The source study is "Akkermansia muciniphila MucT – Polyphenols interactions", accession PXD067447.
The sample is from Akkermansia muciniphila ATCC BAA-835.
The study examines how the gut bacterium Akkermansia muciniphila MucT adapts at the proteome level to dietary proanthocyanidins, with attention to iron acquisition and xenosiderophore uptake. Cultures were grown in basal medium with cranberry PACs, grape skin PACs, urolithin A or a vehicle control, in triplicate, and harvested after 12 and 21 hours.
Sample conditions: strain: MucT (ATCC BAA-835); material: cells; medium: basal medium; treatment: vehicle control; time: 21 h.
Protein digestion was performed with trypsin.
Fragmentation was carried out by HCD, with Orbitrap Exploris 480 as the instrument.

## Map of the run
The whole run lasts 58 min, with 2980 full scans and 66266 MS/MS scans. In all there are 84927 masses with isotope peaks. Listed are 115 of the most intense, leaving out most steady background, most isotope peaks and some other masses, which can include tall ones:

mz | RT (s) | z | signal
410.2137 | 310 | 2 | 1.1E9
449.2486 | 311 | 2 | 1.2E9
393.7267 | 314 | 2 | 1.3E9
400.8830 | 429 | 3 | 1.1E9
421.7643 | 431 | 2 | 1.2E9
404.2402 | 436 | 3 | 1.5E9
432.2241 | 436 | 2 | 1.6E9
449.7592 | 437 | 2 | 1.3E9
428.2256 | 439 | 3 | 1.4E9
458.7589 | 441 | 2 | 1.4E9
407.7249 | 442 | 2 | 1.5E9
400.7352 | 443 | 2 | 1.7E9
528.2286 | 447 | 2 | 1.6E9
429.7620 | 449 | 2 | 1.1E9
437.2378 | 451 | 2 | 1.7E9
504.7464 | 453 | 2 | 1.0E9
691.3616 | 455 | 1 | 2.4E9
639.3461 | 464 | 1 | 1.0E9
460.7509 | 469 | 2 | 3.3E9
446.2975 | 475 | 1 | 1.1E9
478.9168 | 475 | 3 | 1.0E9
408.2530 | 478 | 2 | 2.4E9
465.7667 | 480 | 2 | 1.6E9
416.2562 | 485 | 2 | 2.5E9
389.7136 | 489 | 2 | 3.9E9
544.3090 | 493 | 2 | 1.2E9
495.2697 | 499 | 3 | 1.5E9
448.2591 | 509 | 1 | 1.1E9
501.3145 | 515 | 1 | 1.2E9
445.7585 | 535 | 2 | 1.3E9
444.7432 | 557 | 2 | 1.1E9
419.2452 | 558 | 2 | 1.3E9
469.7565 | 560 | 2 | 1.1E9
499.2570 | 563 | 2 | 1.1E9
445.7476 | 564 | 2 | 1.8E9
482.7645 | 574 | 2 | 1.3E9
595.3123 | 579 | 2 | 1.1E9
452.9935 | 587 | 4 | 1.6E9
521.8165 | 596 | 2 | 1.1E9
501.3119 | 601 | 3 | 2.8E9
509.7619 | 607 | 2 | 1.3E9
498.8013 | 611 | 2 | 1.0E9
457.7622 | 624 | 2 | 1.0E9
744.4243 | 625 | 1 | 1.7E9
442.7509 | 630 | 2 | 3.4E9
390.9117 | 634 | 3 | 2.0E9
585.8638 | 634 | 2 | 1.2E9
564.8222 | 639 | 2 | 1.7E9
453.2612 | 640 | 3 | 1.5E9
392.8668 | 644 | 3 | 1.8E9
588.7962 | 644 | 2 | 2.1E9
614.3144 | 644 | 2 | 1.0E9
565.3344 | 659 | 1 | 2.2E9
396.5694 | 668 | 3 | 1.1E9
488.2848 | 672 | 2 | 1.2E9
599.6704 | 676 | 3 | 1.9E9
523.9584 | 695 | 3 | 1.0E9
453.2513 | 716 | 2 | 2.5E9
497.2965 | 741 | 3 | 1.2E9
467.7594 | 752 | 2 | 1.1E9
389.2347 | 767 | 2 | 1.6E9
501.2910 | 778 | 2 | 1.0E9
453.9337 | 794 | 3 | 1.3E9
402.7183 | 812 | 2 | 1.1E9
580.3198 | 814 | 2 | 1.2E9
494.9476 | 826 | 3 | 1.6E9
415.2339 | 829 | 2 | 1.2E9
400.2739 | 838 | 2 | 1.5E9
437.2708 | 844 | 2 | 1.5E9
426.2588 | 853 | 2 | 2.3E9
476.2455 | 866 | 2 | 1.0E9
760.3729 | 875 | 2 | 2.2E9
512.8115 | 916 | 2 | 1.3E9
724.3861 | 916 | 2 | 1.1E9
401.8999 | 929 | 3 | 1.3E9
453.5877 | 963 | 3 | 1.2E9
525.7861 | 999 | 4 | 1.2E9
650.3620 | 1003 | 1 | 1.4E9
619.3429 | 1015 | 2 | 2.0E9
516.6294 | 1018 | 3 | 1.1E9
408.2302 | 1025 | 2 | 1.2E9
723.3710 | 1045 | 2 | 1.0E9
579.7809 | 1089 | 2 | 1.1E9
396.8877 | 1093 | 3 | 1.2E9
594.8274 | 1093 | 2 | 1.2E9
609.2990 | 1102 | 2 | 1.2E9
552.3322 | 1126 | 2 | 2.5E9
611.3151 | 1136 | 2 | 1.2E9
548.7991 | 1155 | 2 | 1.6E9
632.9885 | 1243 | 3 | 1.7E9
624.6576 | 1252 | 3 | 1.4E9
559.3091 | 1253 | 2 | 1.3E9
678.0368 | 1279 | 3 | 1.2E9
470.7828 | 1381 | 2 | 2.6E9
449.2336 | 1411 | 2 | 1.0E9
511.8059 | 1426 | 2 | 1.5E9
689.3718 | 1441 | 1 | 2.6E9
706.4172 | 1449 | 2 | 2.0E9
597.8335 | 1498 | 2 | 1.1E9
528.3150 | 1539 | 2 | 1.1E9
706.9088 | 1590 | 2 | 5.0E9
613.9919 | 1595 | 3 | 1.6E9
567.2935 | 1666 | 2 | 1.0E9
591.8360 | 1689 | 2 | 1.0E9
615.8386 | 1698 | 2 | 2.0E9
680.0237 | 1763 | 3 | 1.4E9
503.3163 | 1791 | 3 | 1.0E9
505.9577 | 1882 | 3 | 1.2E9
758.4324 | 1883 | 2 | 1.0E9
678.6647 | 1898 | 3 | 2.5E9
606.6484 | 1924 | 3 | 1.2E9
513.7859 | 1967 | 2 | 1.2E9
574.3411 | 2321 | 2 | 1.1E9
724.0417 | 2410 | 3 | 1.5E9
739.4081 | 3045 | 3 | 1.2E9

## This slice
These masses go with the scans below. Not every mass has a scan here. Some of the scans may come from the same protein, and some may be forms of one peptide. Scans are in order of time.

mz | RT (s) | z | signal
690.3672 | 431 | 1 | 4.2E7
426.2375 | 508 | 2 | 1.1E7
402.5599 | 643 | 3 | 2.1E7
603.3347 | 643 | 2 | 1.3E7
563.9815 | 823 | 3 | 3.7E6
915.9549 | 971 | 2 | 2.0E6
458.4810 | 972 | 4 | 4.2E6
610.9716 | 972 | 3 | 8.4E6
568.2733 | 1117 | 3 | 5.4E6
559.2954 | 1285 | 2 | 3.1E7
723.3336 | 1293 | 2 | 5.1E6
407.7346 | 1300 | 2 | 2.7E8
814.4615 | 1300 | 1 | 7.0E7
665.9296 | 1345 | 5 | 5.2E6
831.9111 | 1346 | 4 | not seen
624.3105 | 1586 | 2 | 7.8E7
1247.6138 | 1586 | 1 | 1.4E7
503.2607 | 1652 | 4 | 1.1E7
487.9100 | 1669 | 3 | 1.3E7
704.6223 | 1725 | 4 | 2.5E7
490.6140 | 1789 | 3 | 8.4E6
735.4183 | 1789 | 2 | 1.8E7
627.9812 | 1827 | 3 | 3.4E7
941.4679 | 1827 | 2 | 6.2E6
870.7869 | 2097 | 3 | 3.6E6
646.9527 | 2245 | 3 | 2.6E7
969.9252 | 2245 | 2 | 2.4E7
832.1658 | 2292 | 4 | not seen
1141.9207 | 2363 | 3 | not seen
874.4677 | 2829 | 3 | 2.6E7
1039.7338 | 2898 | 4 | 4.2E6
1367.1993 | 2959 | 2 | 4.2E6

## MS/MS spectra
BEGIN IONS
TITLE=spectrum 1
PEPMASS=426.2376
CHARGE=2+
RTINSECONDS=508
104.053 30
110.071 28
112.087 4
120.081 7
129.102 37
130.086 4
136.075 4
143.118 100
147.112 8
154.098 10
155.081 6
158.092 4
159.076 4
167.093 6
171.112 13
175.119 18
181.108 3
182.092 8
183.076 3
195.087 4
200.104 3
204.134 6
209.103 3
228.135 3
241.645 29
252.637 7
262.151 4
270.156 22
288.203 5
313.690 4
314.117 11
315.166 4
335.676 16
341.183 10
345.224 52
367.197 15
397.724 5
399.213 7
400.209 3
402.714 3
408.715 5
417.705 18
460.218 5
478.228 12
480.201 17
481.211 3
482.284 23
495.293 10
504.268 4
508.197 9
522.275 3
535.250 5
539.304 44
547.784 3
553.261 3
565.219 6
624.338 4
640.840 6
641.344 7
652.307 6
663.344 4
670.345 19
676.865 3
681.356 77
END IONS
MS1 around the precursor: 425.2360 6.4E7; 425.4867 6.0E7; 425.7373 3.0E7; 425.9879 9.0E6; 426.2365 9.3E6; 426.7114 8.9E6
Explained peaks: 147.112 is y1 +K | 204.134 is y2 +G | 367.197 is y3 +Y | 495.293 is y4 +K | 624.338 is y5 +E | 681.356 is y6 +G | 341.183 is y6^2+ | 397.724 is y7^2+ +I | 171.112 is b2 +GI | 228.135 is b3 +G | 129.102 is y1-H2O | 130.086 is y1-NH3 | 663.344 is y6-H2O | 143.118 is a2 | 315.166 is internal-GEK | 478.228 is internal-GEKY | 136.075 is imm. Y
First choice: GIGEKYGK
Confidence: 99%

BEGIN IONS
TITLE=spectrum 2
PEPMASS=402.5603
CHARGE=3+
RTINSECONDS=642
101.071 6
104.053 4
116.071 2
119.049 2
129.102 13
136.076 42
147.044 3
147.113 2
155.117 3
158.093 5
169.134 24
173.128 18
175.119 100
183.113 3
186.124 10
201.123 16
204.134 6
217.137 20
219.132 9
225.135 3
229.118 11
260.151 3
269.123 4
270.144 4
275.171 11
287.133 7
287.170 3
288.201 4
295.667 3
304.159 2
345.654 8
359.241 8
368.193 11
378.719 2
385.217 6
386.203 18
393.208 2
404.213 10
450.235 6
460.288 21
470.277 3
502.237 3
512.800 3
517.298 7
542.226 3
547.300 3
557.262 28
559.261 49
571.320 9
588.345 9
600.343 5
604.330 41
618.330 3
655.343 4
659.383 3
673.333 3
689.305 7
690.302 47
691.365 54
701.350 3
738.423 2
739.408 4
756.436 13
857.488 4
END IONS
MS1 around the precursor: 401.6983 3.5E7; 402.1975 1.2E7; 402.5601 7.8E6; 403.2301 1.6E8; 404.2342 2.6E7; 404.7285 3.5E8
Explained peaks: 175.119 is y1 +R | 288.201 is y2 +L | 359.241 is y3 +A | 460.288 is y4 +T | 588.345 is y5 +Q | 659.383 is y6 +A | 756.436 is y7 +P | 378.719 is y7^2+ | 857.488 is y8 +T | 450.235 is b4 | 618.330 is b6 +PA | 158.093 is y1-NH3 | 571.320 is y5-NH3 | 738.423 is y7-H2O | 739.408 is y7-NH3 | 512.800 is y10-H2O^2+ | 270.144 is internal-TPA | 287.170 is internal-GKT | 101.071 is imm. Q | 136.076 is imm. Y
First choice: YGKTPAQTALR
Confidence: 99%

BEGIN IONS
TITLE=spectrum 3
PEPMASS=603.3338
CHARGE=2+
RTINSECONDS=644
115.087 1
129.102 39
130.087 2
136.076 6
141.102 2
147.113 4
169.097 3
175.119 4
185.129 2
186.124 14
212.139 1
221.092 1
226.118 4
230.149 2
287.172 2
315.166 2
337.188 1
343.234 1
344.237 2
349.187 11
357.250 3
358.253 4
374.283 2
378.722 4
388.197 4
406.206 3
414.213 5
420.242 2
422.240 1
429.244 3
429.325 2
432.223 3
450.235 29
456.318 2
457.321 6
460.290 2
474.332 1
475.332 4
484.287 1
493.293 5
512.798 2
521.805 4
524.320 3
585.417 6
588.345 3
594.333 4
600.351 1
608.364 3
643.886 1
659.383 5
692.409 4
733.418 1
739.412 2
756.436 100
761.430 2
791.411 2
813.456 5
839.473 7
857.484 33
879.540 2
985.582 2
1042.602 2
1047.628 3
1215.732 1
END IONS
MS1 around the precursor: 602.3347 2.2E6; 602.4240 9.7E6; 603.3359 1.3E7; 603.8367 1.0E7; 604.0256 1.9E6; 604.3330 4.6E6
The same neutral mass as scan 2, at another charge and at about the same time. Recurring here: scan 2's b4, y1, y4, y5, y6, y7, y7^2+ and y8.
Explained peaks: 175.119 is y1 +R | 460.290 is y4 +TAL | 588.345 is y5 +Q | 659.383 is y6 +A | 756.436 is y7 +P | 378.722 is y7^2+ | 857.484 is y8 +T | 429.244 is y8^2+ | 985.582 is y9 +K | 493.293 is y9^2+ | 1042.602 is y10 +G | 521.805 is y10^2+ | 221.092 is b2 +YG | 349.187 is b3 +K | 450.235 is b4 +T | 739.412 is y7-NH3 | 839.473 is y8-H2O | 420.242 is y8-H2O^2+ | 484.287 is y9-H2O^2+ | 512.798 is y10-H2O^2+ | 432.223 is b4-H2O | 422.240 is a4 | 594.333 is parent-H2O^2+ | 141.102 is internal-PA-CO | 169.097 is internal-PA | 185.129 is internal-AL | 186.124 is internal-GK | 212.139 is internal-KT-H2O | 230.149 is internal-KT | 287.172 is internal-GKT | 136.076 is imm. Y
First choice: YGKTPAQTALR
Confidence: 99%

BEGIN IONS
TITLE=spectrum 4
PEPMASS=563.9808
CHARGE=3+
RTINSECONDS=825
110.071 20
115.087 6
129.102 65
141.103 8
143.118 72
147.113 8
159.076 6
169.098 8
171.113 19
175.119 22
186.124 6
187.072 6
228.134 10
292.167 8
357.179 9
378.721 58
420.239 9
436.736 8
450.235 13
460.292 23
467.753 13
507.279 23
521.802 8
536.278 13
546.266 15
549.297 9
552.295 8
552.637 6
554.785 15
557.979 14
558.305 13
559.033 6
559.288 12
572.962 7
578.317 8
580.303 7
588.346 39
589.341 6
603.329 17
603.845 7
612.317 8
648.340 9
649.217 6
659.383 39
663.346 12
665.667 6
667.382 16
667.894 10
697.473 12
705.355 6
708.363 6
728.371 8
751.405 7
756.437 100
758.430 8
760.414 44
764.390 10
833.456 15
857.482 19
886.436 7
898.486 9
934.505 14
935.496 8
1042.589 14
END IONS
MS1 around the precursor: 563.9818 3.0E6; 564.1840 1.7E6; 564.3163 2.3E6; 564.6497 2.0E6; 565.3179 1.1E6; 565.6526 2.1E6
Relative to scan 2, the neutral mass is about 484.26 Da heavier. Recurring here: scan 2's y1, y4, y5, y6, y7, y7^2+ and y8. Moved by the same mass: scan 2's b4 to 934.505 (b9 here).
Explained peaks: 175.119 is y1 +R | 460.292 is y4 +TAL | 588.346 is y5 +Q | 659.383 is y6 +A | 756.437 is y7 +P | 378.721 is y7^2+ | 857.482 is y8 +T | 1042.589 is y10 +GK | 521.802 is y10^2+ | 603.329 is y11^2+ +Y | 667.382 is y12^2+ +K | 760.414 is y14^2+ +GE | 171.113 is b2 +GI | 228.134 is b3 +G | 357.179 is b4 +E | 648.340 is b6 +KY | 705.355 is b7 +G | 833.456 is b8 +K | 934.505 is b9 +T | 467.753 is b9^2+ | 420.239 is y8-H2O^2+ | 751.405 is y14-H2O^2+ | 507.279 is b10-H2O^2+ | 143.118 is a2 | 557.979 is parent-H2O^3+ | 558.305 is parent-NH3^3+ | 141.103 is internal-PA-CO | 159.076 is internal-GE-CO | 169.098 is internal-PA | 186.124 is internal-GK | 187.072 is internal-GE | 292.167 is internal-KY | 450.235 is internal-YGKT
First choice: GIGEKYGKTPAQTALR
Confidence: 99%

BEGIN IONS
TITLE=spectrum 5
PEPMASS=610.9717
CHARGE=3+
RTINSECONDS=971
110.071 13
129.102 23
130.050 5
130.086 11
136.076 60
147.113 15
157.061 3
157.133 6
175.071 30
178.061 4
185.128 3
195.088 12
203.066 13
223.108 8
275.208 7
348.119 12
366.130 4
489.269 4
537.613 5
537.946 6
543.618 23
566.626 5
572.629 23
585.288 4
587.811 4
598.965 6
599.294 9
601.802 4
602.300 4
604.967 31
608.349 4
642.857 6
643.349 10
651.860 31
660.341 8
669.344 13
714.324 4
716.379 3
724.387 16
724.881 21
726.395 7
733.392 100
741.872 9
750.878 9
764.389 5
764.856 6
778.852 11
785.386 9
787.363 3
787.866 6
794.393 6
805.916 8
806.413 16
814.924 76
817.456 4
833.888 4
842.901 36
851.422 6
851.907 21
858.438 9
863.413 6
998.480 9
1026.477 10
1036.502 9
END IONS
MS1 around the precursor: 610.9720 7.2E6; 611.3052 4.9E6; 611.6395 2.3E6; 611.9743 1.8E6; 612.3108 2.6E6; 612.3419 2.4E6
Explained peaks: 147.113 is y1 +K | 275.208 is y2 +K | 817.456 is y6 | 608.349 is y9^2+ +RLE | 651.860 is y10^2+ +S | 733.392 is y11^2+ +Y | 814.924 is y12^2+ +Y | 543.618 is y12^3+ | 858.438 is y13^2+ +S | 572.629 is y13^3+ | 203.066 is b2 +DS | 366.130 is b3 +Y | 714.324 is b11^2+ | 778.852 is b12^2+ +E | 842.901 is b13^2+ +K | 129.102 is y1-H2O | 130.086 is y1-NH3 | 642.857 is y10-H2O^2+ | 643.349 is y10-NH3^2+ | 724.387 is y11-H2O^2+ | 724.881 is y11-NH3^2+ | 805.916 is y12-H2O^2+ | 806.413 is y12-NH3^2+ | 348.119 is b3-H2O | 833.888 is b13-H2O^2+ | 175.071 is a2 | 604.967 is parent-H2O^3+ | 136.076 is imm. Y
First choice: DSYYSRLEQEREKK
Confidence: 99%

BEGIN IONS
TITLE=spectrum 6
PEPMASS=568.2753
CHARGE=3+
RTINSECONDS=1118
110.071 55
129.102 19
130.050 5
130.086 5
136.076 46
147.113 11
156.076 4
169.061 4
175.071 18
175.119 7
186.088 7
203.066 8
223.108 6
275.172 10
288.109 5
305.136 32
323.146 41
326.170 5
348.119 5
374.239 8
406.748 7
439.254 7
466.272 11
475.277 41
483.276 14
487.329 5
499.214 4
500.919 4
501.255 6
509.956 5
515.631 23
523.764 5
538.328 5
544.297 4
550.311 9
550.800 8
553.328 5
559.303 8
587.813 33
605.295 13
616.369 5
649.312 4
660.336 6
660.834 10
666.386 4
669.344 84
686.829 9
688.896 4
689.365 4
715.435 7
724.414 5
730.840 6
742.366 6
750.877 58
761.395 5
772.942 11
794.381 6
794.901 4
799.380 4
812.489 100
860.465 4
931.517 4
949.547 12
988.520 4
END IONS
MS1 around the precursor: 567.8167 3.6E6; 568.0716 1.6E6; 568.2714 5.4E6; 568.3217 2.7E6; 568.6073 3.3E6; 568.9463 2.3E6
Relative to scan 5, the neutral mass is about 128.09 Da lighter. Recurring here: scan 5's b2 and y1. Moved by the same mass, divided by the ion's charge: that scan's y9^2+ to 544.297 (y8^2+ here), y10^2+ to 587.813 (y9^2+ here), y11^2+ to 669.344 (y10^2+ here), y12^2+ to 750.877 (y11^2+ here), y12^3+ to 500.919 (y11^3+ here).
Explained peaks: 147.113 is y1 +K | 544.297 is y8^2+ | 587.813 is y9^2+ +S | 669.344 is y10^2+ +Y | 750.877 is y11^2+ +Y | 500.919 is y11^3+ | 203.066 is b2 +DS | 129.102 is y1-H2O | 130.086 is y1-NH3 | 660.336 is y10-H2O^2+ | 660.834 is y10-NH3^2+ | 742.366 is y11-NH3^2+ | 348.119 is b3-H2O | 499.214 is b8-NH3^2+ | 175.071 is a2 | 136.076 is imm. Y | 501.255 is y11^3+ isotope
First choice: DSYYSRLEQEREK
Confidence: 99%

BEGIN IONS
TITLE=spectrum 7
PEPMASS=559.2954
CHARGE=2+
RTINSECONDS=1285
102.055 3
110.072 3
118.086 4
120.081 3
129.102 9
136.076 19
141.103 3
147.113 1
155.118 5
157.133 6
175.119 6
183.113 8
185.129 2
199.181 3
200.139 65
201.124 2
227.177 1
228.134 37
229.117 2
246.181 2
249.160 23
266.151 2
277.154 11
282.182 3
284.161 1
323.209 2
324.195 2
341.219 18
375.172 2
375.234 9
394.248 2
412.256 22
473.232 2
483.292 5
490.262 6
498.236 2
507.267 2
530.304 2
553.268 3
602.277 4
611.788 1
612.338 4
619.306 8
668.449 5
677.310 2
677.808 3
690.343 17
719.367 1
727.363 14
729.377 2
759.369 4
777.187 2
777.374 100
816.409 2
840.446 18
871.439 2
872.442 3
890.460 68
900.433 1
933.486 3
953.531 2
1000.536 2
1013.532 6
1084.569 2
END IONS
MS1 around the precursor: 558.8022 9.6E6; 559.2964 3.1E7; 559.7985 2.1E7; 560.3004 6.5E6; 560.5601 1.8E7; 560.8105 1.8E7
Explained peaks: 175.119 is y1 +R | 375.234 is y3 +TV | 490.262 is y4 +D | 619.306 is y5 +E | 690.343 is y6 +A | 777.374 is y7 +S | 890.460 is y8 +I | 228.134 is b2 +NL | 341.219 is b3 +I | 473.232 is y4-NH3 | 602.277 is y5-NH3 | 759.369 is y7-H2O | 872.442 is y8-H2O | 323.209 is b3-H2O | 324.195 is b3-NH3 | 200.139 is a2 | 183.113 is internal-IS-H2O | 199.181 is internal-LI-CO | 201.124 is internal-IS | 227.177 is internal-LI | 102.055 is imm. E
First choice: NLISAEDTVR
Confidence: 99%
Likely co-fragmented peptide: YLIDEAPPAK (2+, m/z 558.80): 147.113 is y1 | 277.154 is b2 | 412.256 is y4 | 483.292 is y5 | 612.338 is y6 | 727.363 is y7 | 840.446 is y8 | 953.531 is y9

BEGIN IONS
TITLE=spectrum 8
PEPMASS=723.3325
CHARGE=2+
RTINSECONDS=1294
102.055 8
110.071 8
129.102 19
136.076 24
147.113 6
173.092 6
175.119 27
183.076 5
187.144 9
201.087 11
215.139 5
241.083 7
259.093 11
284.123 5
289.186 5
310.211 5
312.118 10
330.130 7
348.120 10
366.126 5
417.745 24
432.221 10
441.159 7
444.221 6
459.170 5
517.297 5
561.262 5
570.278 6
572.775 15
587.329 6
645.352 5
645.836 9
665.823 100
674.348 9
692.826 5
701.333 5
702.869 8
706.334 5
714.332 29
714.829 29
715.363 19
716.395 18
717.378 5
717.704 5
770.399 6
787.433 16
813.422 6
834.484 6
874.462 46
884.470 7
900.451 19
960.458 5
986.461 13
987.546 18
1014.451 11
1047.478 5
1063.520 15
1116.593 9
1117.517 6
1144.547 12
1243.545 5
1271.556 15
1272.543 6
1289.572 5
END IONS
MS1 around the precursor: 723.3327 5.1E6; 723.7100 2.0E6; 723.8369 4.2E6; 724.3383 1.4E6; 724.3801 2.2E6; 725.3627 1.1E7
Relative to scan 5, the neutral mass is about 385.24 Da lighter. Shared peaks include scan 5's b3. Shifted by that mass, divided by the ion's charge: scan 5's y6 to 432.221 (y3 here), y13^2+ to 665.823 (y10^2+ here).
Explained peaks: 175.119 is y1 +R | 432.221 is y3 +QE | 561.262 is y4 +E | 674.348 is y5 +L | 665.823 is y10^2+ | 366.126 is b3 +DSY | 1014.451 is b8 | 1271.556 is b10 +QE | 813.422 is y6-NH3 | 900.451 is y7-NH3 | 1063.520 is y8-NH3 | 348.120 is b3-H2O | 986.461 is a8 | 714.332 is parent-H2O^2+ | 714.829 is parent-NH3^2+ | 102.055 is imm. E | 136.076 is imm. Y
First choice: DSYYSRLEQER
Confidence: 80%
Likely co-fragmented peptide: EAEELSAAQEVAAK (2+, m/z 723.36): 147.113 is y1 | 201.087 is b2 | 289.186 is y3 | 330.130 is b3 | 459.170 is b4 | 517.297 is y5 | 716.395 is y7 | 787.433 is y8 | 874.462 is y9 | 987.546 is y10 | 1116.593 is y11

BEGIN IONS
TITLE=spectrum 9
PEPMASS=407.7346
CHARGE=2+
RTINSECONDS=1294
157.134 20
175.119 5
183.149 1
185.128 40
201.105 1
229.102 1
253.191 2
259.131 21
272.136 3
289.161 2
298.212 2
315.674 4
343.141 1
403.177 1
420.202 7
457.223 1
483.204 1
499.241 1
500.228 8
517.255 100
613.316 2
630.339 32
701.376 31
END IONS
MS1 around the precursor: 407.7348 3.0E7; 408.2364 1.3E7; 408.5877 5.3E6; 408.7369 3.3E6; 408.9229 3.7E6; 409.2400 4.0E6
Explained peaks: 175.119 is y1 +R | 289.161 is y2 +N | 420.202 is y3 +M | 517.255 is y4 +P | 259.131 is y4^2+ | 630.339 is y5 +L | 315.674 is y5^2+ | 701.376 is y6 +A | 185.128 is b2 +IA | 298.212 is b3 +L | 272.136 is y2-NH3 | 403.177 is y3-NH3 | 500.228 is y4-NH3 | 613.316 is y5-NH3 | 157.134 is a2 | 201.105 is internal-PM-CO | 229.102 is internal-PM | 343.141 is internal-PMN
First choice: IALPMNR
Confidence: 99%

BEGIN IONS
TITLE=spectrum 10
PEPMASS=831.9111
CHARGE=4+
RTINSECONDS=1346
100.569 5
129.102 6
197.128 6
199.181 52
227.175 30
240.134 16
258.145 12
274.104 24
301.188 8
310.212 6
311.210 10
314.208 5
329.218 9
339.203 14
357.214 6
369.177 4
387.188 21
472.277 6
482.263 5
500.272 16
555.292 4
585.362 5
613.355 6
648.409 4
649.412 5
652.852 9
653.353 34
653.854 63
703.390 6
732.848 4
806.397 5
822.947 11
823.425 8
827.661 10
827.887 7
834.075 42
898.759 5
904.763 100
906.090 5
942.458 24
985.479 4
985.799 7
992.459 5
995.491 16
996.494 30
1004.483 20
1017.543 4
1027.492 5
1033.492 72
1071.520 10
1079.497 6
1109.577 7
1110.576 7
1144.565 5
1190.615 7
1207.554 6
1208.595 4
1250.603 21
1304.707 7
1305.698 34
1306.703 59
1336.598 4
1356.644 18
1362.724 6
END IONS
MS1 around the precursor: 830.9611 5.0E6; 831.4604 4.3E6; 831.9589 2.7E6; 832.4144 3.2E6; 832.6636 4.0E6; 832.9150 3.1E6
Explained peaks: 806.397 is y7 | 992.459 is y9 +GE | 1079.497 is y10 +S | 1207.554 is y12 +GA | 1336.598 is y13 +E | 732.848 is y14^2+ +K | 1144.565 is y22^2+ | 1250.603 is y24^2+ +PD | 834.075 is y24^3+ | 1356.644 is y26^2+ +PD | 904.763 is y26^3+ | 942.458 is y27^3+ +L | 985.479 is y28^3+ +E | 1004.483 is y29^3+ +G | 1033.492 is y30^3+ +S | 227.175 is b2 +IL | 314.208 is b3 +S | 500.272 is b5 +GE | 613.355 is b6 +L | 129.102 is y1-H2O | 258.145 is y2-H2O | 482.263 is b5-H2O | 199.181 is a2 | 472.277 is a5 | 585.362 is a6 | 827.661 is parent-NH3^4+ | 274.104 is internal-SGE | 369.177 is internal-PAEA | 387.188 is internal-EKE
First choice: ILSGELPDPDAVRPAEAEKEGASGESGTEREK
Confidence: 90%

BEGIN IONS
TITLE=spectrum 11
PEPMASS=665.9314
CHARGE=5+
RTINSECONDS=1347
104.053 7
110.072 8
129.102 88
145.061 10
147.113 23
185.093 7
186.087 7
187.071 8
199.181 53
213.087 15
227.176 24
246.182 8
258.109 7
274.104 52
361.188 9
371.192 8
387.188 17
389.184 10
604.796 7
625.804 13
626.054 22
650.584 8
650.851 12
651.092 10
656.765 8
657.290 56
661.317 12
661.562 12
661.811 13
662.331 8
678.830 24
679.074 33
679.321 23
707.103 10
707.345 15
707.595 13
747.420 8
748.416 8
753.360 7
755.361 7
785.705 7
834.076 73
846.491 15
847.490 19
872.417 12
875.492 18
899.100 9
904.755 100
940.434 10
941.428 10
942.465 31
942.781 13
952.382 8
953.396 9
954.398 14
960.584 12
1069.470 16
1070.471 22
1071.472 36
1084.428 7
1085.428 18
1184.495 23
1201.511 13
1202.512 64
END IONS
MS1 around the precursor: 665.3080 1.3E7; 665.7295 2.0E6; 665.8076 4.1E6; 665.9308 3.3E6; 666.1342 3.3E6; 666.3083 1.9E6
Explained peaks: 147.113 is y1 +K | 834.076 is y24^3+ | 872.417 is y25^3+ +D | 904.755 is y26^3+ +P | 942.465 is y27^3+ +L | 227.176 is b2 +IL | 129.102 is y1-H2O | 199.181 is a2 | 662.331 is parent-NH3^5+ | 258.109 is internal-EGA | 274.104 is internal-SGE | 387.188 is internal-EKE
First choice: ILSGELPDPDAVRPAEAEKEGASGESGTEREK at M+1
Confidence: 60%

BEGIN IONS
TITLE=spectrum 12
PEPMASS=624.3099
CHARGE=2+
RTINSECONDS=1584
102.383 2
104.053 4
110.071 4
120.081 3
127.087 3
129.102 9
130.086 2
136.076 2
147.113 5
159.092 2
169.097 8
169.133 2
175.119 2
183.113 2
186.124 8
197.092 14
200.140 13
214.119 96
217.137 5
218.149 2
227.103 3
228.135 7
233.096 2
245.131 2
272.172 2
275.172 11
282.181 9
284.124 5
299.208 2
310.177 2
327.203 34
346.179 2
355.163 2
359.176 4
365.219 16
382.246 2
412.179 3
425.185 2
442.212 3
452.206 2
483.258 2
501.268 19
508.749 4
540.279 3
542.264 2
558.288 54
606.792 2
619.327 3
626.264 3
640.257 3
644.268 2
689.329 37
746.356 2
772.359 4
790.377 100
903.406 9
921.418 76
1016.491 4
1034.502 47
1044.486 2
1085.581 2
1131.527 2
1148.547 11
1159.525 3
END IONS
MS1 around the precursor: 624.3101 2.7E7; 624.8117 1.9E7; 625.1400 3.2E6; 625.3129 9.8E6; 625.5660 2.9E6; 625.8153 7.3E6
Explained peaks: 147.113 is y1 +K | 218.149 is y2 +A | 275.172 is y3 +G | 501.268 is y5 +PE | 558.288 is y6 +G | 689.329 is y7 +M | 790.377 is y8 +T | 921.418 is y9 +M | 1034.502 is y10 +L | 1148.547 is y11 +N | 214.119 is b2 +VN | 327.203 is b3 +L | 129.102 is y1-H2O | 130.086 is y1-NH3 | 200.140 is y2-H2O | 483.258 is y5-H2O | 540.279 is y6-H2O | 903.406 is y9-H2O | 452.206 is y9-H2O^2+ | 1016.491 is y10-H2O | 508.749 is y10-H2O^2+ | 1131.527 is y11-NH3 | 197.092 is b2-NH3 | 310.177 is b3-NH3 | 542.264 is b5-NH3 | 186.124 is a2 | 299.208 is a3 | 217.137 is internal-LM-CO | 227.103 is internal-PE | 228.135 is internal-NL | 233.096 is internal-MT | 245.131 is internal-LM | 284.124 is internal-GPE | 346.179 is internal-LMT | 355.163 is internal-PEGA | 359.176 is internal-NLM | 104.053 is imm. M
First choice: VNLMTMGPEGAK
Confidence: 99%

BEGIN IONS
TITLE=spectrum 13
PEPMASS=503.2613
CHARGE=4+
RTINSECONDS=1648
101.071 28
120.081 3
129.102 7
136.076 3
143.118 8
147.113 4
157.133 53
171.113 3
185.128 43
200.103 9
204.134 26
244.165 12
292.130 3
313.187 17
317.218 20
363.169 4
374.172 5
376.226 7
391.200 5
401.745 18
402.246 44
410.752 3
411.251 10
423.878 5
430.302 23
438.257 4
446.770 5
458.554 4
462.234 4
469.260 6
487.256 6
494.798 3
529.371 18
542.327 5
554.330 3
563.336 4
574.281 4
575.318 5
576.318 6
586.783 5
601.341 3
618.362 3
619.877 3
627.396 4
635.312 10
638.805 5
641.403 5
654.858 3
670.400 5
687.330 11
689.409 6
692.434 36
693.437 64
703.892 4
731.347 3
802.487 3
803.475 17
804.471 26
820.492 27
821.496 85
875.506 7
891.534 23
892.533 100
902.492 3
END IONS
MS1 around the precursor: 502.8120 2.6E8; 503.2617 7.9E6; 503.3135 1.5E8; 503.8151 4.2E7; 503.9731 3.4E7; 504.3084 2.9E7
Explained peaks: 574.281 is y8^2+ | 638.805 is y9^2+ +E | 687.330 is y10^2+ +P | 458.554 is y10^3+ | 635.312 is b11-NH3^2+ | 120.081 is imm. F | 136.076 is imm. Y
First choice: KRPAPSPEEFFERYTR
Confidence: 60%
Likely co-fragmented peptide: IAQYVLLGK (2+, m/z 502.81): 147.113 is y1 | 185.128 is b2 | 204.134 is y2 | 313.187 is b3 | 317.218 is y3 | 430.302 is y4 | 529.371 is y5 | 575.318 is b5 | 692.434 is y6 | 820.492 is y7 | 891.534 is y8

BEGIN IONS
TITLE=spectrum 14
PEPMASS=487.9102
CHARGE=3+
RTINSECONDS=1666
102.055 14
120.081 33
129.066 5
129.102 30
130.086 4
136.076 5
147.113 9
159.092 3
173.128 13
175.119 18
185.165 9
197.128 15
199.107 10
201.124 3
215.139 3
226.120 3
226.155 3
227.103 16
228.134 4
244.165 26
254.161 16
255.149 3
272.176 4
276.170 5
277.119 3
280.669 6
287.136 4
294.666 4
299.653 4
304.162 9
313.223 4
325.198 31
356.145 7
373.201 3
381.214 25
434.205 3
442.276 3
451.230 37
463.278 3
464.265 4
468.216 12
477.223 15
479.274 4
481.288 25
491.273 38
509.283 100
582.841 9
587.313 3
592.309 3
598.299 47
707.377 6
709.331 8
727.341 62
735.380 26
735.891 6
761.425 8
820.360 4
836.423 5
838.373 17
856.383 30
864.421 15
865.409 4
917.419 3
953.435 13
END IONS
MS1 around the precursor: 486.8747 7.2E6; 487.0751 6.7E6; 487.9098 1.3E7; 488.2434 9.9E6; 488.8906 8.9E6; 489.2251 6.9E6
Explained peaks: 175.119 is y1 +R | 304.162 is y2 +E | 451.230 is y3 +F | 226.120 is y3^2+ | 598.299 is y4 +F | 299.653 is y4^2+ | 727.341 is y5 +E | 856.383 is y6 +E | 953.435 is y7 +P | 477.223 is y7^2+ | 254.161 is b2 +RP | 325.198 is b3 +A | 509.283 is b5 +PS | 735.380 is b7 +PE | 864.421 is b8 +E | 287.136 is y2-NH3 | 434.205 is y3-NH3 | 709.331 is y5-H2O | 838.373 is y6-H2O | 468.216 is y7-H2O^2+ | 491.273 is b5-H2O | 294.666 is b6-H2O^2+ | 481.288 is a5 | 836.423 is a8 | 199.107 is internal-PE-CO | 227.103 is internal-PE | 277.119 is internal-EF | 356.145 is internal-PEE | 102.055 is imm. E | 120.081 is imm. F
First choice: RPAPSPEEFFER
Confidence: 99%

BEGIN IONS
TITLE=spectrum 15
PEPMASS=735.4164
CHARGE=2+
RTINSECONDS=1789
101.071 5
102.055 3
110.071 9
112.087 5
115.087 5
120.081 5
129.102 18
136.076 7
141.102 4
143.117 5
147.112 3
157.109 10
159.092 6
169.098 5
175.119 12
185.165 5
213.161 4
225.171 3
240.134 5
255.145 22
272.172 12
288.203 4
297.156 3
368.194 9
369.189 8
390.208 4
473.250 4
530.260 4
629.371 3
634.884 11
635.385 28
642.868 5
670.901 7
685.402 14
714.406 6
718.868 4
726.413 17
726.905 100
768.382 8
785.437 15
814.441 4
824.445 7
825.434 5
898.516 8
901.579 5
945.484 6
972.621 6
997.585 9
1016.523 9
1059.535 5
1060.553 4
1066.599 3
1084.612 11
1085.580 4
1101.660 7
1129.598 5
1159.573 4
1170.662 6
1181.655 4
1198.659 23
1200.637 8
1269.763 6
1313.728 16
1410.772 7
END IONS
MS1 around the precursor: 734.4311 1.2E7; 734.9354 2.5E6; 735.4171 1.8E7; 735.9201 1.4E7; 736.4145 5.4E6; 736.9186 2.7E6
Explained peaks: 175.119 is y1 +R | 272.172 is y2 +P | 473.250 is y4 +SN | 685.402 is y6 +LV | 814.441 is y7 +E | 945.484 is y8 +M | 1016.523 is y9 +A | 1129.598 is y10 +L | 1200.637 is y11 +A | 1313.728 is y12 +L | 785.437 is b7 | 898.516 is b8 +L | 997.585 is b9 +V | 1084.612 is b10 +S | 1198.659 is b11 +N | 157.109 is y1-H2O | 255.145 is y2-NH3 | 369.189 is y3-NH3 | 1066.599 is b10-H2O | 1170.662 is a11 | 726.413 is parent-H2O^2+ | 726.905 is parent-NH3^2+ | 185.165 is internal-LV-CO | 213.161 is internal-LV | 102.055 is imm. E | 112.087 is imm. R-NH3
First choice: RLALAMELVSNPR
Confidence: 99%

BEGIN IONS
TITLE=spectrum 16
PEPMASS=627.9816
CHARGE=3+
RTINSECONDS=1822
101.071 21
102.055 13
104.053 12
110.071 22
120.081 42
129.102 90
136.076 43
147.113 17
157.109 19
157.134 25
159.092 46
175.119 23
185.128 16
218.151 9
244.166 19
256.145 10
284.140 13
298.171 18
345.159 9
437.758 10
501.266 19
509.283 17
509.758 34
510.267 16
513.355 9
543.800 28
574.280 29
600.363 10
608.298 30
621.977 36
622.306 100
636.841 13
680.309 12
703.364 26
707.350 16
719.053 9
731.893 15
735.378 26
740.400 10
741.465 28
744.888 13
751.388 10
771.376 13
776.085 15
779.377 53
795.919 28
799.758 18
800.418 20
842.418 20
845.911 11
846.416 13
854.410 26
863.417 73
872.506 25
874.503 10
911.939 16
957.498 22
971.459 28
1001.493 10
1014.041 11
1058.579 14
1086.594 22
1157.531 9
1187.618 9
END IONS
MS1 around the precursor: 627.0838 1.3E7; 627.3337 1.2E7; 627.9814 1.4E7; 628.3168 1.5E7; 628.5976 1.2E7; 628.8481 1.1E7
Against scan 14, the neutral mass is about 420.21 Da heavier. Recurring here: that scan's b5, b7 and y1. Shifted by that mass, divided by the ion's charge: that scan's y4^2+ to 509.758 (y7^2+ here).
Explained peaks: 175.119 is y1 +R | 298.171 is y4^2+ +RYT | 509.758 is y7^2+ +FFE | 574.280 is y8^2+ +E | 779.377 is y12^2+ | 863.417 is y14^2+ +PA | 509.283 is b5 | 735.378 is b7 +PE | 854.410 is b14^2+ | 157.109 is y1-H2O | 707.350 is y5-NH3 | 1001.493 is y7-NH3 | 846.416 is b8-H2O | 621.977 is parent-H2O^3+ | 622.306 is parent-NH3^3+ | 102.055 is imm. E | 120.081 is imm. F | 136.076 is imm. Y
First choice: RPAPSPEEFFERYTR
Confidence: 99%
Likely co-fragmented peptide: LAGNKIGKEGNLQEWMIDRIPK (4+, m/z 628.35): 147.113 is y1 | 185.128 is b2 | 244.166 is y2 | 741.465 is y6 | 872.506 is y7 | 1058.579 is y8 | 1187.618 is y9

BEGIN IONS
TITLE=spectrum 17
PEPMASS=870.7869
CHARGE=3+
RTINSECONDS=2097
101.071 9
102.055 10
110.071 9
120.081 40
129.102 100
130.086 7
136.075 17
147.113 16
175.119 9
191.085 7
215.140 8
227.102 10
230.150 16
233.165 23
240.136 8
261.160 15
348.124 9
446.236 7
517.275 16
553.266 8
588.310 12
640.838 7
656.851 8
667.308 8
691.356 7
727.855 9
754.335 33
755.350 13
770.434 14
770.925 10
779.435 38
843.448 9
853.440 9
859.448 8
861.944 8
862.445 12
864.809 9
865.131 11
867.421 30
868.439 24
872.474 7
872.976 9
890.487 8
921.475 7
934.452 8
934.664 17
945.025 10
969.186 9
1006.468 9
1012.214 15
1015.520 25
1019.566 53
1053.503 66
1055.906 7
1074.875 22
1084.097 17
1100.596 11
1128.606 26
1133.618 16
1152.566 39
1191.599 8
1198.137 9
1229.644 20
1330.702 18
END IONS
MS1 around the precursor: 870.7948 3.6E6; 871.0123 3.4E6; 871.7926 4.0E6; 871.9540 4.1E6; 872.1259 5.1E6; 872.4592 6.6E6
Explained peaks: 147.113 is y1 +K | 553.266 is y5 | 667.308 is y6 +N | 754.335 is y7 +S | 867.421 is y8 +I | 1053.503 is y9 +W | 1152.566 is y10 +V | 640.838 is y11^2+ +K | 691.356 is y12^2+ +T | 1015.520 is b9 | 1128.606 is b10 +L | 1229.644 is b11 +T | 1330.702 is b12 +T | 779.435 is b14^2+ +KV | 872.474 is b15^2+ +W | 129.102 is y1-H2O | 130.086 is y1-NH3 | 240.136 is b5-H2O^2+ | 656.851 is b12-H2O^2+ | 770.434 is b14-H2O^2+ | 770.925 is b14-NH3^2+ | 215.140 is internal-LT | 230.150 is internal-TK | 233.165 is internal-LF-CO | 261.160 is internal-LF | 102.055 is imm. E | 120.081 is imm. F | 136.075 is imm. Y | 872.976 is b15^2+ isotope
First choice: SGVPREELFLTTKVWISNGGYEK
Confidence: 90%

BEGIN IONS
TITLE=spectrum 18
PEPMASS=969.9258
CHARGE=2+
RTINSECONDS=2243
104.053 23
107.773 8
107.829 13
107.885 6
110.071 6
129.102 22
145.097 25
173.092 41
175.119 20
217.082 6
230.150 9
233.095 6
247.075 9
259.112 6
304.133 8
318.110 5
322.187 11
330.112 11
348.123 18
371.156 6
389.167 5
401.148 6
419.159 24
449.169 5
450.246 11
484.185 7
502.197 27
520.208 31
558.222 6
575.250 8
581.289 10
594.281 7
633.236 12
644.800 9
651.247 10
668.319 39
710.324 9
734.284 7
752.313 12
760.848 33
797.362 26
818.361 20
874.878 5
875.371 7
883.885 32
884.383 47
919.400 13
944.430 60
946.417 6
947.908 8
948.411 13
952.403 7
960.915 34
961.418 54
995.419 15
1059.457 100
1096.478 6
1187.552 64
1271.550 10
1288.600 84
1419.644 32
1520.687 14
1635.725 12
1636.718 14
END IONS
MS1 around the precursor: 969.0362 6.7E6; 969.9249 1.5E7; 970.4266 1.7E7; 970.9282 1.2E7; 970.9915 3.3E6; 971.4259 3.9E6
Explained peaks: 175.119 is y1 +R | 322.187 is y2 +F | 450.246 is y3 +Q | 581.289 is y4 +M | 668.319 is y5 +S | 797.362 is y6 +E | 944.430 is y7 +F | 1059.457 is y8 +D | 1187.552 is y9 +K | 594.281 is y9^2+ | 1288.600 is y10 +T | 644.800 is y10^2+ | 1419.644 is y11 +M | 710.324 is y11^2+ | 1520.687 is y12 +T | 760.848 is y12^2+ | 1635.725 is y13 +D | 818.361 is y13^2+ | 883.885 is y14^2+ +M | 919.400 is y15^2+ +A | 173.092 is b2 +TA | 304.133 is b3 +M | 419.159 is b4 +D | 520.208 is b5 +T | 651.247 is b6 +M | 995.419 is b9 +TKD | 874.878 is y14-H2O^2+ | 875.371 is y14-NH3^2+ | 401.148 is b4-H2O | 502.197 is b5-H2O | 633.236 is b6-H2O | 734.284 is b7-H2O | 145.097 is a2 | 960.915 is parent-H2O^2+ | 961.418 is parent-NH3^2+ | 217.082 is internal-DT | 230.150 is internal-TK | 233.095 is internal-TM | 247.075 is internal-MD | 318.110 is internal-AMD | 330.112 is internal-MDT-H2O | 348.123 is internal-MDT | 449.169 is internal-DTMT | 104.053 is imm. M | 884.383 is y14^2+ isotope | 1636.718 is y13 isotope
First choice: TAMDTMTKDFESMQFR
Confidence: 99%

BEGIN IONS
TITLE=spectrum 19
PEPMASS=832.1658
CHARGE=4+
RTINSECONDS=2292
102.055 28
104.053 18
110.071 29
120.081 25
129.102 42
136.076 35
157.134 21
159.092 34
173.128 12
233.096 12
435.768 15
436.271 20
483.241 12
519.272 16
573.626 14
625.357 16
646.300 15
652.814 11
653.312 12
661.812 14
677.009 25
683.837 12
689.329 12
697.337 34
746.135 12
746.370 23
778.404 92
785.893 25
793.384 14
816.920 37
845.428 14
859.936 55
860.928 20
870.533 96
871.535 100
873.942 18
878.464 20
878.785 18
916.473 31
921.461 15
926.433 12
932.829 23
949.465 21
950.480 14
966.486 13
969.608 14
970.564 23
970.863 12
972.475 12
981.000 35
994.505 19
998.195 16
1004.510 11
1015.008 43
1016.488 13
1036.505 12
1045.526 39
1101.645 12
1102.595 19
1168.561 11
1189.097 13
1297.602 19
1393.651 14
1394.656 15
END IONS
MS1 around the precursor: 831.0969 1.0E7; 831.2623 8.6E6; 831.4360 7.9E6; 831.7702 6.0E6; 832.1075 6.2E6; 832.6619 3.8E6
Explained peaks: 689.329 is y6 | 778.404 is y13^2+ | 519.272 is y13^3+ | 859.936 is y14^2+ +Y | 573.626 is y14^3+ | 916.473 is y15^2+ +I | 981.000 is y16^2+ +E | 1045.526 is y17^2+ +E | 697.337 is y17^3+ | 1189.097 is y20^2+ +SSL | 233.096 is b2 +TM | 483.241 is b4 +LH | 646.300 is b5 +Y | 793.384 is b6 +F | 949.465 is b8 +GV | 1036.505 is b9 +S | 746.370 is b19^3+ | 972.475 is y16-NH3^2+ | 102.055 is imm. E | 104.053 is imm. M | 110.071 is imm. H | 120.081 is imm. F | 136.076 is imm. Y | 159.092 is imm. W
First choice: TMLHYFGVSSLEEIYPKLQDREGPSWSR
Confidence: 90%
Likely co-fragmented peptide: SGGDEGRPVALEEPGQNPVSAAFRQVAEQCAR (4+, m/z 832.16): 926.433 is b10 | 1168.561 is b12 | 1297.602 is b13 | 1394.656 is b14

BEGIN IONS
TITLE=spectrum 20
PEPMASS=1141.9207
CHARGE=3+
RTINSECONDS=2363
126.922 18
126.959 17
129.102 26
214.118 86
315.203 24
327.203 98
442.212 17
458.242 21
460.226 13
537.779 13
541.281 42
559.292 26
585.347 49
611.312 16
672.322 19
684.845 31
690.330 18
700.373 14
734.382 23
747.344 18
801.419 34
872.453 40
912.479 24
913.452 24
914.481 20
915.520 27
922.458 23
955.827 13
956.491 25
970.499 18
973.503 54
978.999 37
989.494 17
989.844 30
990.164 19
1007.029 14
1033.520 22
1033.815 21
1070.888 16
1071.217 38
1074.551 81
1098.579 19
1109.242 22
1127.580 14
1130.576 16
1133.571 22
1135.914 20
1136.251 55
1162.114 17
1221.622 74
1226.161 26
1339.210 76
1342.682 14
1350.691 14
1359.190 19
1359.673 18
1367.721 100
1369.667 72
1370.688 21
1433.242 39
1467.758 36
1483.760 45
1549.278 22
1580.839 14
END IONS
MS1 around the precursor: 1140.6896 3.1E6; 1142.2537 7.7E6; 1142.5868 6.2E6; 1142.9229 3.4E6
Explained peaks: 315.203 is y3 +PAK | 585.347 is y5 +RN | 700.373 is y6 +D | 801.419 is y7 +T | 872.453 is y8 +A | 973.503 is y9 +T | 1074.551 is y10 +T | 537.779 is y10^2+ | 1221.622 is y11 +F | 611.312 is y11^2+ | 684.845 is y12^2+ +F | 1467.758 is y13 +V | 734.382 is y13^2+ | 1580.839 is y14 +L | 1162.114 is y21^2+ | 1226.161 is y23^2+ +GA | 1339.210 is y25^2+ +PE | 1367.721 is y26^2+ +G | 1433.242 is y27^2+ +M | 1483.760 is y28^2+ +T | 1549.278 is y29^2+ +M | 214.118 is b2 +VN | 327.203 is b3 +L | 458.242 is b4 +M | 559.292 is b5 +T | 690.330 is b6 +M | 747.344 is b7 +G | 1342.682 is b13 | 922.458 is b18^2+ | 978.999 is b19^2+ +L | 129.102 is y1-H2O | 956.491 is y9-NH3 | 1350.691 is y12-H2O | 1359.190 is y26-NH3^2+ | 541.281 is b5-H2O | 672.322 is b6-H2O | 913.452 is b18-H2O^2+ | 970.499 is b19-NH3^2+ | 1135.914 is parent-H2O^3+ | 1136.251 is parent-NH3^3+ | 460.226 is internal-NLMT
First choice: VNLMTMGPEGAKITNASQLVFFTTATDRNPAK
Confidence: 99%

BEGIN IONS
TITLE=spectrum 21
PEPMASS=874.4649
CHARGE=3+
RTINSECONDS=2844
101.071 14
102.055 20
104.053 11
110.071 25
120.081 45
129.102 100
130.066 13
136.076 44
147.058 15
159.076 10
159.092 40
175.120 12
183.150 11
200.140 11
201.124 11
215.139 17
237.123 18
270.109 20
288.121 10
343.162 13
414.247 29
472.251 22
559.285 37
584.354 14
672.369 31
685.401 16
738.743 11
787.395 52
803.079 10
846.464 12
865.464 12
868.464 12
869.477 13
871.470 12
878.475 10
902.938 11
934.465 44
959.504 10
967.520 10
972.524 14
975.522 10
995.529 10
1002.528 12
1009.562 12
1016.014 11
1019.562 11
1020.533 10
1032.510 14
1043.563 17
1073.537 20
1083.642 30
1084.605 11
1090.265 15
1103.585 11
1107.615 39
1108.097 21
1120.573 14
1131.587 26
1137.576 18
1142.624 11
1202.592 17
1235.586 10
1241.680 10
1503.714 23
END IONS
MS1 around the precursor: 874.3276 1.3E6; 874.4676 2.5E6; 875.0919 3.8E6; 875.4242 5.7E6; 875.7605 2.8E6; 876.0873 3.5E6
Explained peaks: none made
First choice: no reliable match
Some peaks fit a peptide that may have been co-isolated: ADYQDLIRGVAGEDWFDISPEAR (3+, m/z 875.09): 175.120 is y1 | 472.251 is y4 | 559.285 is y5 | 672.369 is y6 | 787.395 is y7 | 934.465 is y8 | 1032.510 is b9 | 1131.587 is b10 | 1503.714 is b14

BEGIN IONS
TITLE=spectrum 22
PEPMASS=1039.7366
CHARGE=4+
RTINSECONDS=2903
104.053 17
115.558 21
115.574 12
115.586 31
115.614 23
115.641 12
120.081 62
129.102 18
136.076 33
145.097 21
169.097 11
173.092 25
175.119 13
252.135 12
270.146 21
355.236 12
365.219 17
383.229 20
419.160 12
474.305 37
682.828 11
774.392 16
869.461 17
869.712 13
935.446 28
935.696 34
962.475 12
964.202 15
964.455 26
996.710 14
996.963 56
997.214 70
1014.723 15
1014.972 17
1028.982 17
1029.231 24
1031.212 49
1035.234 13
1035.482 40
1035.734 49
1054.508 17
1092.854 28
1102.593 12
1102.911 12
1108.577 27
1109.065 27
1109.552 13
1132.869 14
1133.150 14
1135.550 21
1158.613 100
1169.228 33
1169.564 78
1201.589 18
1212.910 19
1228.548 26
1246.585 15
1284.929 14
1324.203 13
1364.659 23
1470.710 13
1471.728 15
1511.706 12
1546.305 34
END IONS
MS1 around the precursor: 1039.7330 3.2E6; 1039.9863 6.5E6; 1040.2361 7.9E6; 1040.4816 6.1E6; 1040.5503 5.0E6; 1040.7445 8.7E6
Relative to scan 18, this peptide measures about 2217.08 Da heavier. Recurring here: scan 18's b2, b4 and y1.
Explained peaks: 175.119 is y1 +R | 474.305 is y4 +LVS | 962.475 is y24^3+ | 1054.508 is y26^3+ +FE | 1092.854 is y27^3+ +D | 1135.550 is y28^3+ +K | 1169.228 is y29^3+ +T | 1212.910 is y30^3+ +M | 1246.585 is y31^3+ +T | 1284.929 is y32^3+ +D | 996.710 is y33^4+ +M | 173.092 is b2 +TA | 419.160 is b4 +MD | 1109.552 is y19-H2O^2+ | 145.097 is a2 | 1035.234 is parent-H2O^4+ | 1035.482 is parent-NH3^4+ | 104.053 is imm. M | 120.081 is imm. F | 996.963 is y33^4+ isotope | 997.214 is y33^4+ 2nd isotope | 1035.734 is parent-NH3^4+ isotope | 1169.564 is y29^3+ isotope
First choice: TAMDTMTKDFESMQFRSGNPFEWMLVQRDSDLVSR
Confidence: 90%

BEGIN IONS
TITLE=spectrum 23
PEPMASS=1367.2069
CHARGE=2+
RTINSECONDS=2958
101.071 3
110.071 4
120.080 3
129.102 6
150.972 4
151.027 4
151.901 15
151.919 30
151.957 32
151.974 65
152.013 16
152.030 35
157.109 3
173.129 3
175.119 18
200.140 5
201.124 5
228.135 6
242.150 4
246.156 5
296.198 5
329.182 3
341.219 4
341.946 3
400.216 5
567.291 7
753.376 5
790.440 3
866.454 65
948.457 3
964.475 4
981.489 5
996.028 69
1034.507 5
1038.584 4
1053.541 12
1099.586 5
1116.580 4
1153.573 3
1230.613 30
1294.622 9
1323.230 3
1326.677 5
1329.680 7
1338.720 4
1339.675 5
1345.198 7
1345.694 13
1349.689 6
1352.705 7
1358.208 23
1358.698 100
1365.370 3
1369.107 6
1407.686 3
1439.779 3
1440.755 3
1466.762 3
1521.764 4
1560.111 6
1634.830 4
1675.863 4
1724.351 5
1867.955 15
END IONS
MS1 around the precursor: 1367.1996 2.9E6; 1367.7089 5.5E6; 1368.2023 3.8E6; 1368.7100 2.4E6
Compared with scan 7, this peptide measures about 1615.82 Da heavier. Recurring here: scan 7's b2, b3 and y1.
Explained peaks: 175.119 is y1 +R | 246.156 is y2 +A | 567.291 is y5 +SAY | 753.376 is y6 +W | 866.454 is y7 +L | 981.489 is y8 +D | 1294.622 is y11 +GQQ | 1634.830 is y14 +NLL | 996.028 is y17^2+ +TVR | 1053.541 is y18^2+ +D | 1153.573 is y20^2+ +AE | 228.135 is b2 +NL | 341.219 is b3 +I | 1099.586 is b10 | 1439.779 is b13 +NLL | 1867.955 is b17 | 157.109 is y1-H2O | 200.140 is a2 | 1358.208 is parent-H2O^2+ | 1358.698 is parent-NH3^2+ | 173.129 is internal-IS-CO | 201.124 is internal-IS | 101.071 is imm. Q
First choice: NLISAEDTVRNLLGQQDLWSAYAR
Confidence: 99%

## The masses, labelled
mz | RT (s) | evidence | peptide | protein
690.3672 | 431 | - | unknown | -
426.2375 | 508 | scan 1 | GIGEKYGK | 2,5-didehydrogluconate reductase (B2UN07)
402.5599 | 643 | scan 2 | YGKTPAQTALR | 2,5-didehydrogluconate reductase (B2UN07)
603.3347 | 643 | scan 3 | YGKTPAQTALR | 2,5-didehydrogluconate reductase (B2UN07)
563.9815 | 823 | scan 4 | GIGEKYGKTPAQTALR | 2,5-didehydrogluconate reductase (B2UN07)
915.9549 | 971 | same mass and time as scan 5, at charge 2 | DSYYSRLEQEREKK | ABC transporter related (B2UQR0)
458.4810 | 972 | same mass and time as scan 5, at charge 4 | DSYYSRLEQEREKK | ABC transporter related (B2UQR0)
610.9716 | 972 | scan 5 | DSYYSRLEQEREKK | ABC transporter related (B2UQR0)
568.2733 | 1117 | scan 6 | DSYYSRLEQEREK | ABC transporter related (B2UQR0)
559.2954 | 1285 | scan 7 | NLISAEDTVR | Prepilin-type N-terminal cleavage/methylation domain-containing protein (B2ULF9)
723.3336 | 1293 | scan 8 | DSYYSRLEQER (uncertain) | ABC transporter related (B2UQR0), if the peptide is right
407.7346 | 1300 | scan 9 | IALPMNR | Prepilin-type N-terminal cleavage/methylation domain-containing protein (B2ULF9)
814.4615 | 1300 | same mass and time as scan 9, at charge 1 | IALPMNR | Prepilin-type N-terminal cleavage/methylation domain-containing protein (B2ULF9)
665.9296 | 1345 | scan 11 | ILSGELPDPDAVRPAEAEKEGASGESGTEREK at M+1 (uncertain) | ABC transporter related (B2UQR0), if the peptide is right
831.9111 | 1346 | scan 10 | ILSGELPDPDAVRPAEAEKEGASGESGTEREK | ABC transporter related (B2UQR0)
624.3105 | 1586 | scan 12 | VNLMTMGPEGAK | Prepilin-type N-terminal cleavage/methylation domain-containing protein (B2ULF9)
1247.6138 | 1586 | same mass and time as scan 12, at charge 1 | VNLMTMGPEGAK | Prepilin-type N-terminal cleavage/methylation domain-containing protein (B2ULF9)
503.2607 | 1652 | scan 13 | KRPAPSPEEFFERYTR (uncertain) | Prepilin-type N-terminal cleavage/methylation domain-containing protein (B2ULF9), if the peptide is right
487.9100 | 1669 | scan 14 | RPAPSPEEFFER | Prepilin-type N-terminal cleavage/methylation domain-containing protein (B2ULF9)
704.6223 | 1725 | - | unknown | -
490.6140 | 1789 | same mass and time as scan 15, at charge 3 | RLALAMELVSNPR | ABC transporter related (B2UQR0)
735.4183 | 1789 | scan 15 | RLALAMELVSNPR | ABC transporter related (B2UQR0)
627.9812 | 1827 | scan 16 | RPAPSPEEFFERYTR | Prepilin-type N-terminal cleavage/methylation domain-containing protein (B2ULF9)
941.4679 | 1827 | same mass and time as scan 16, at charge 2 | RPAPSPEEFFERYTR | Prepilin-type N-terminal cleavage/methylation domain-containing protein (B2ULF9)
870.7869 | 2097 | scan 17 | SGVPREELFLTTKVWISNGGYEK | 2,5-didehydrogluconate reductase (B2UN07)
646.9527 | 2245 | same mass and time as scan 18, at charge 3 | TAMDTMTKDFESMQFR | Prepilin-type N-terminal cleavage/methylation domain-containing protein (B2ULF9)
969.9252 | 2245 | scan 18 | TAMDTMTKDFESMQFR | Prepilin-type N-terminal cleavage/methylation domain-containing protein (B2ULF9)
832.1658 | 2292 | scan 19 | TMLHYFGVSSLEEIYPKLQDREGPSWSR | ABC transporter related (B2UQR0)
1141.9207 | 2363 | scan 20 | VNLMTMGPEGAKITNASQLVFFTTATDRNPAK | Prepilin-type N-terminal cleavage/methylation domain-containing protein (B2ULF9)
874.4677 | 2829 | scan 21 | unknown | -
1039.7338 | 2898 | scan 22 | TAMDTMTKDFESMQFRSGNPFEWMLVQRDSDLVSR | Prepilin-type N-terminal cleavage/methylation domain-containing protein (B2ULF9)
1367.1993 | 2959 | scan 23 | NLISAEDTVRNLLGQQDLWSAYAR | Prepilin-type N-terminal cleavage/methylation domain-containing protein (B2ULF9)

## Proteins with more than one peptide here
- Scans 1, 2, 3, 4 and 17: 4 peptides of 2,5-didehydrogluconate reductase (Amuc_1800, B2UN07). These scans cover residues 62-84 and 201-216 of its 282 residues.
- Scans 5, 6, 10, 15 and 19: 5 peptides of ABC transporter related (Amuc_0963, B2UQR0). These scans cover residues 145-157, 223-250 and 257-302 of its 590 residues. Scans 8 and 11 may belong here too.
- Scans 7, 9, 12, 14, 16, 18, 20, 22 and 23: 9 peptides of Prepilin-type N-terminal cleavage/methylation domain-containing protein (Amuc_1525, B2ULF9). These scans cover residues 57-91, 112-143, 190-213, 330-344 and 350-356 of its 356 residues. Scan 13 may belong here too.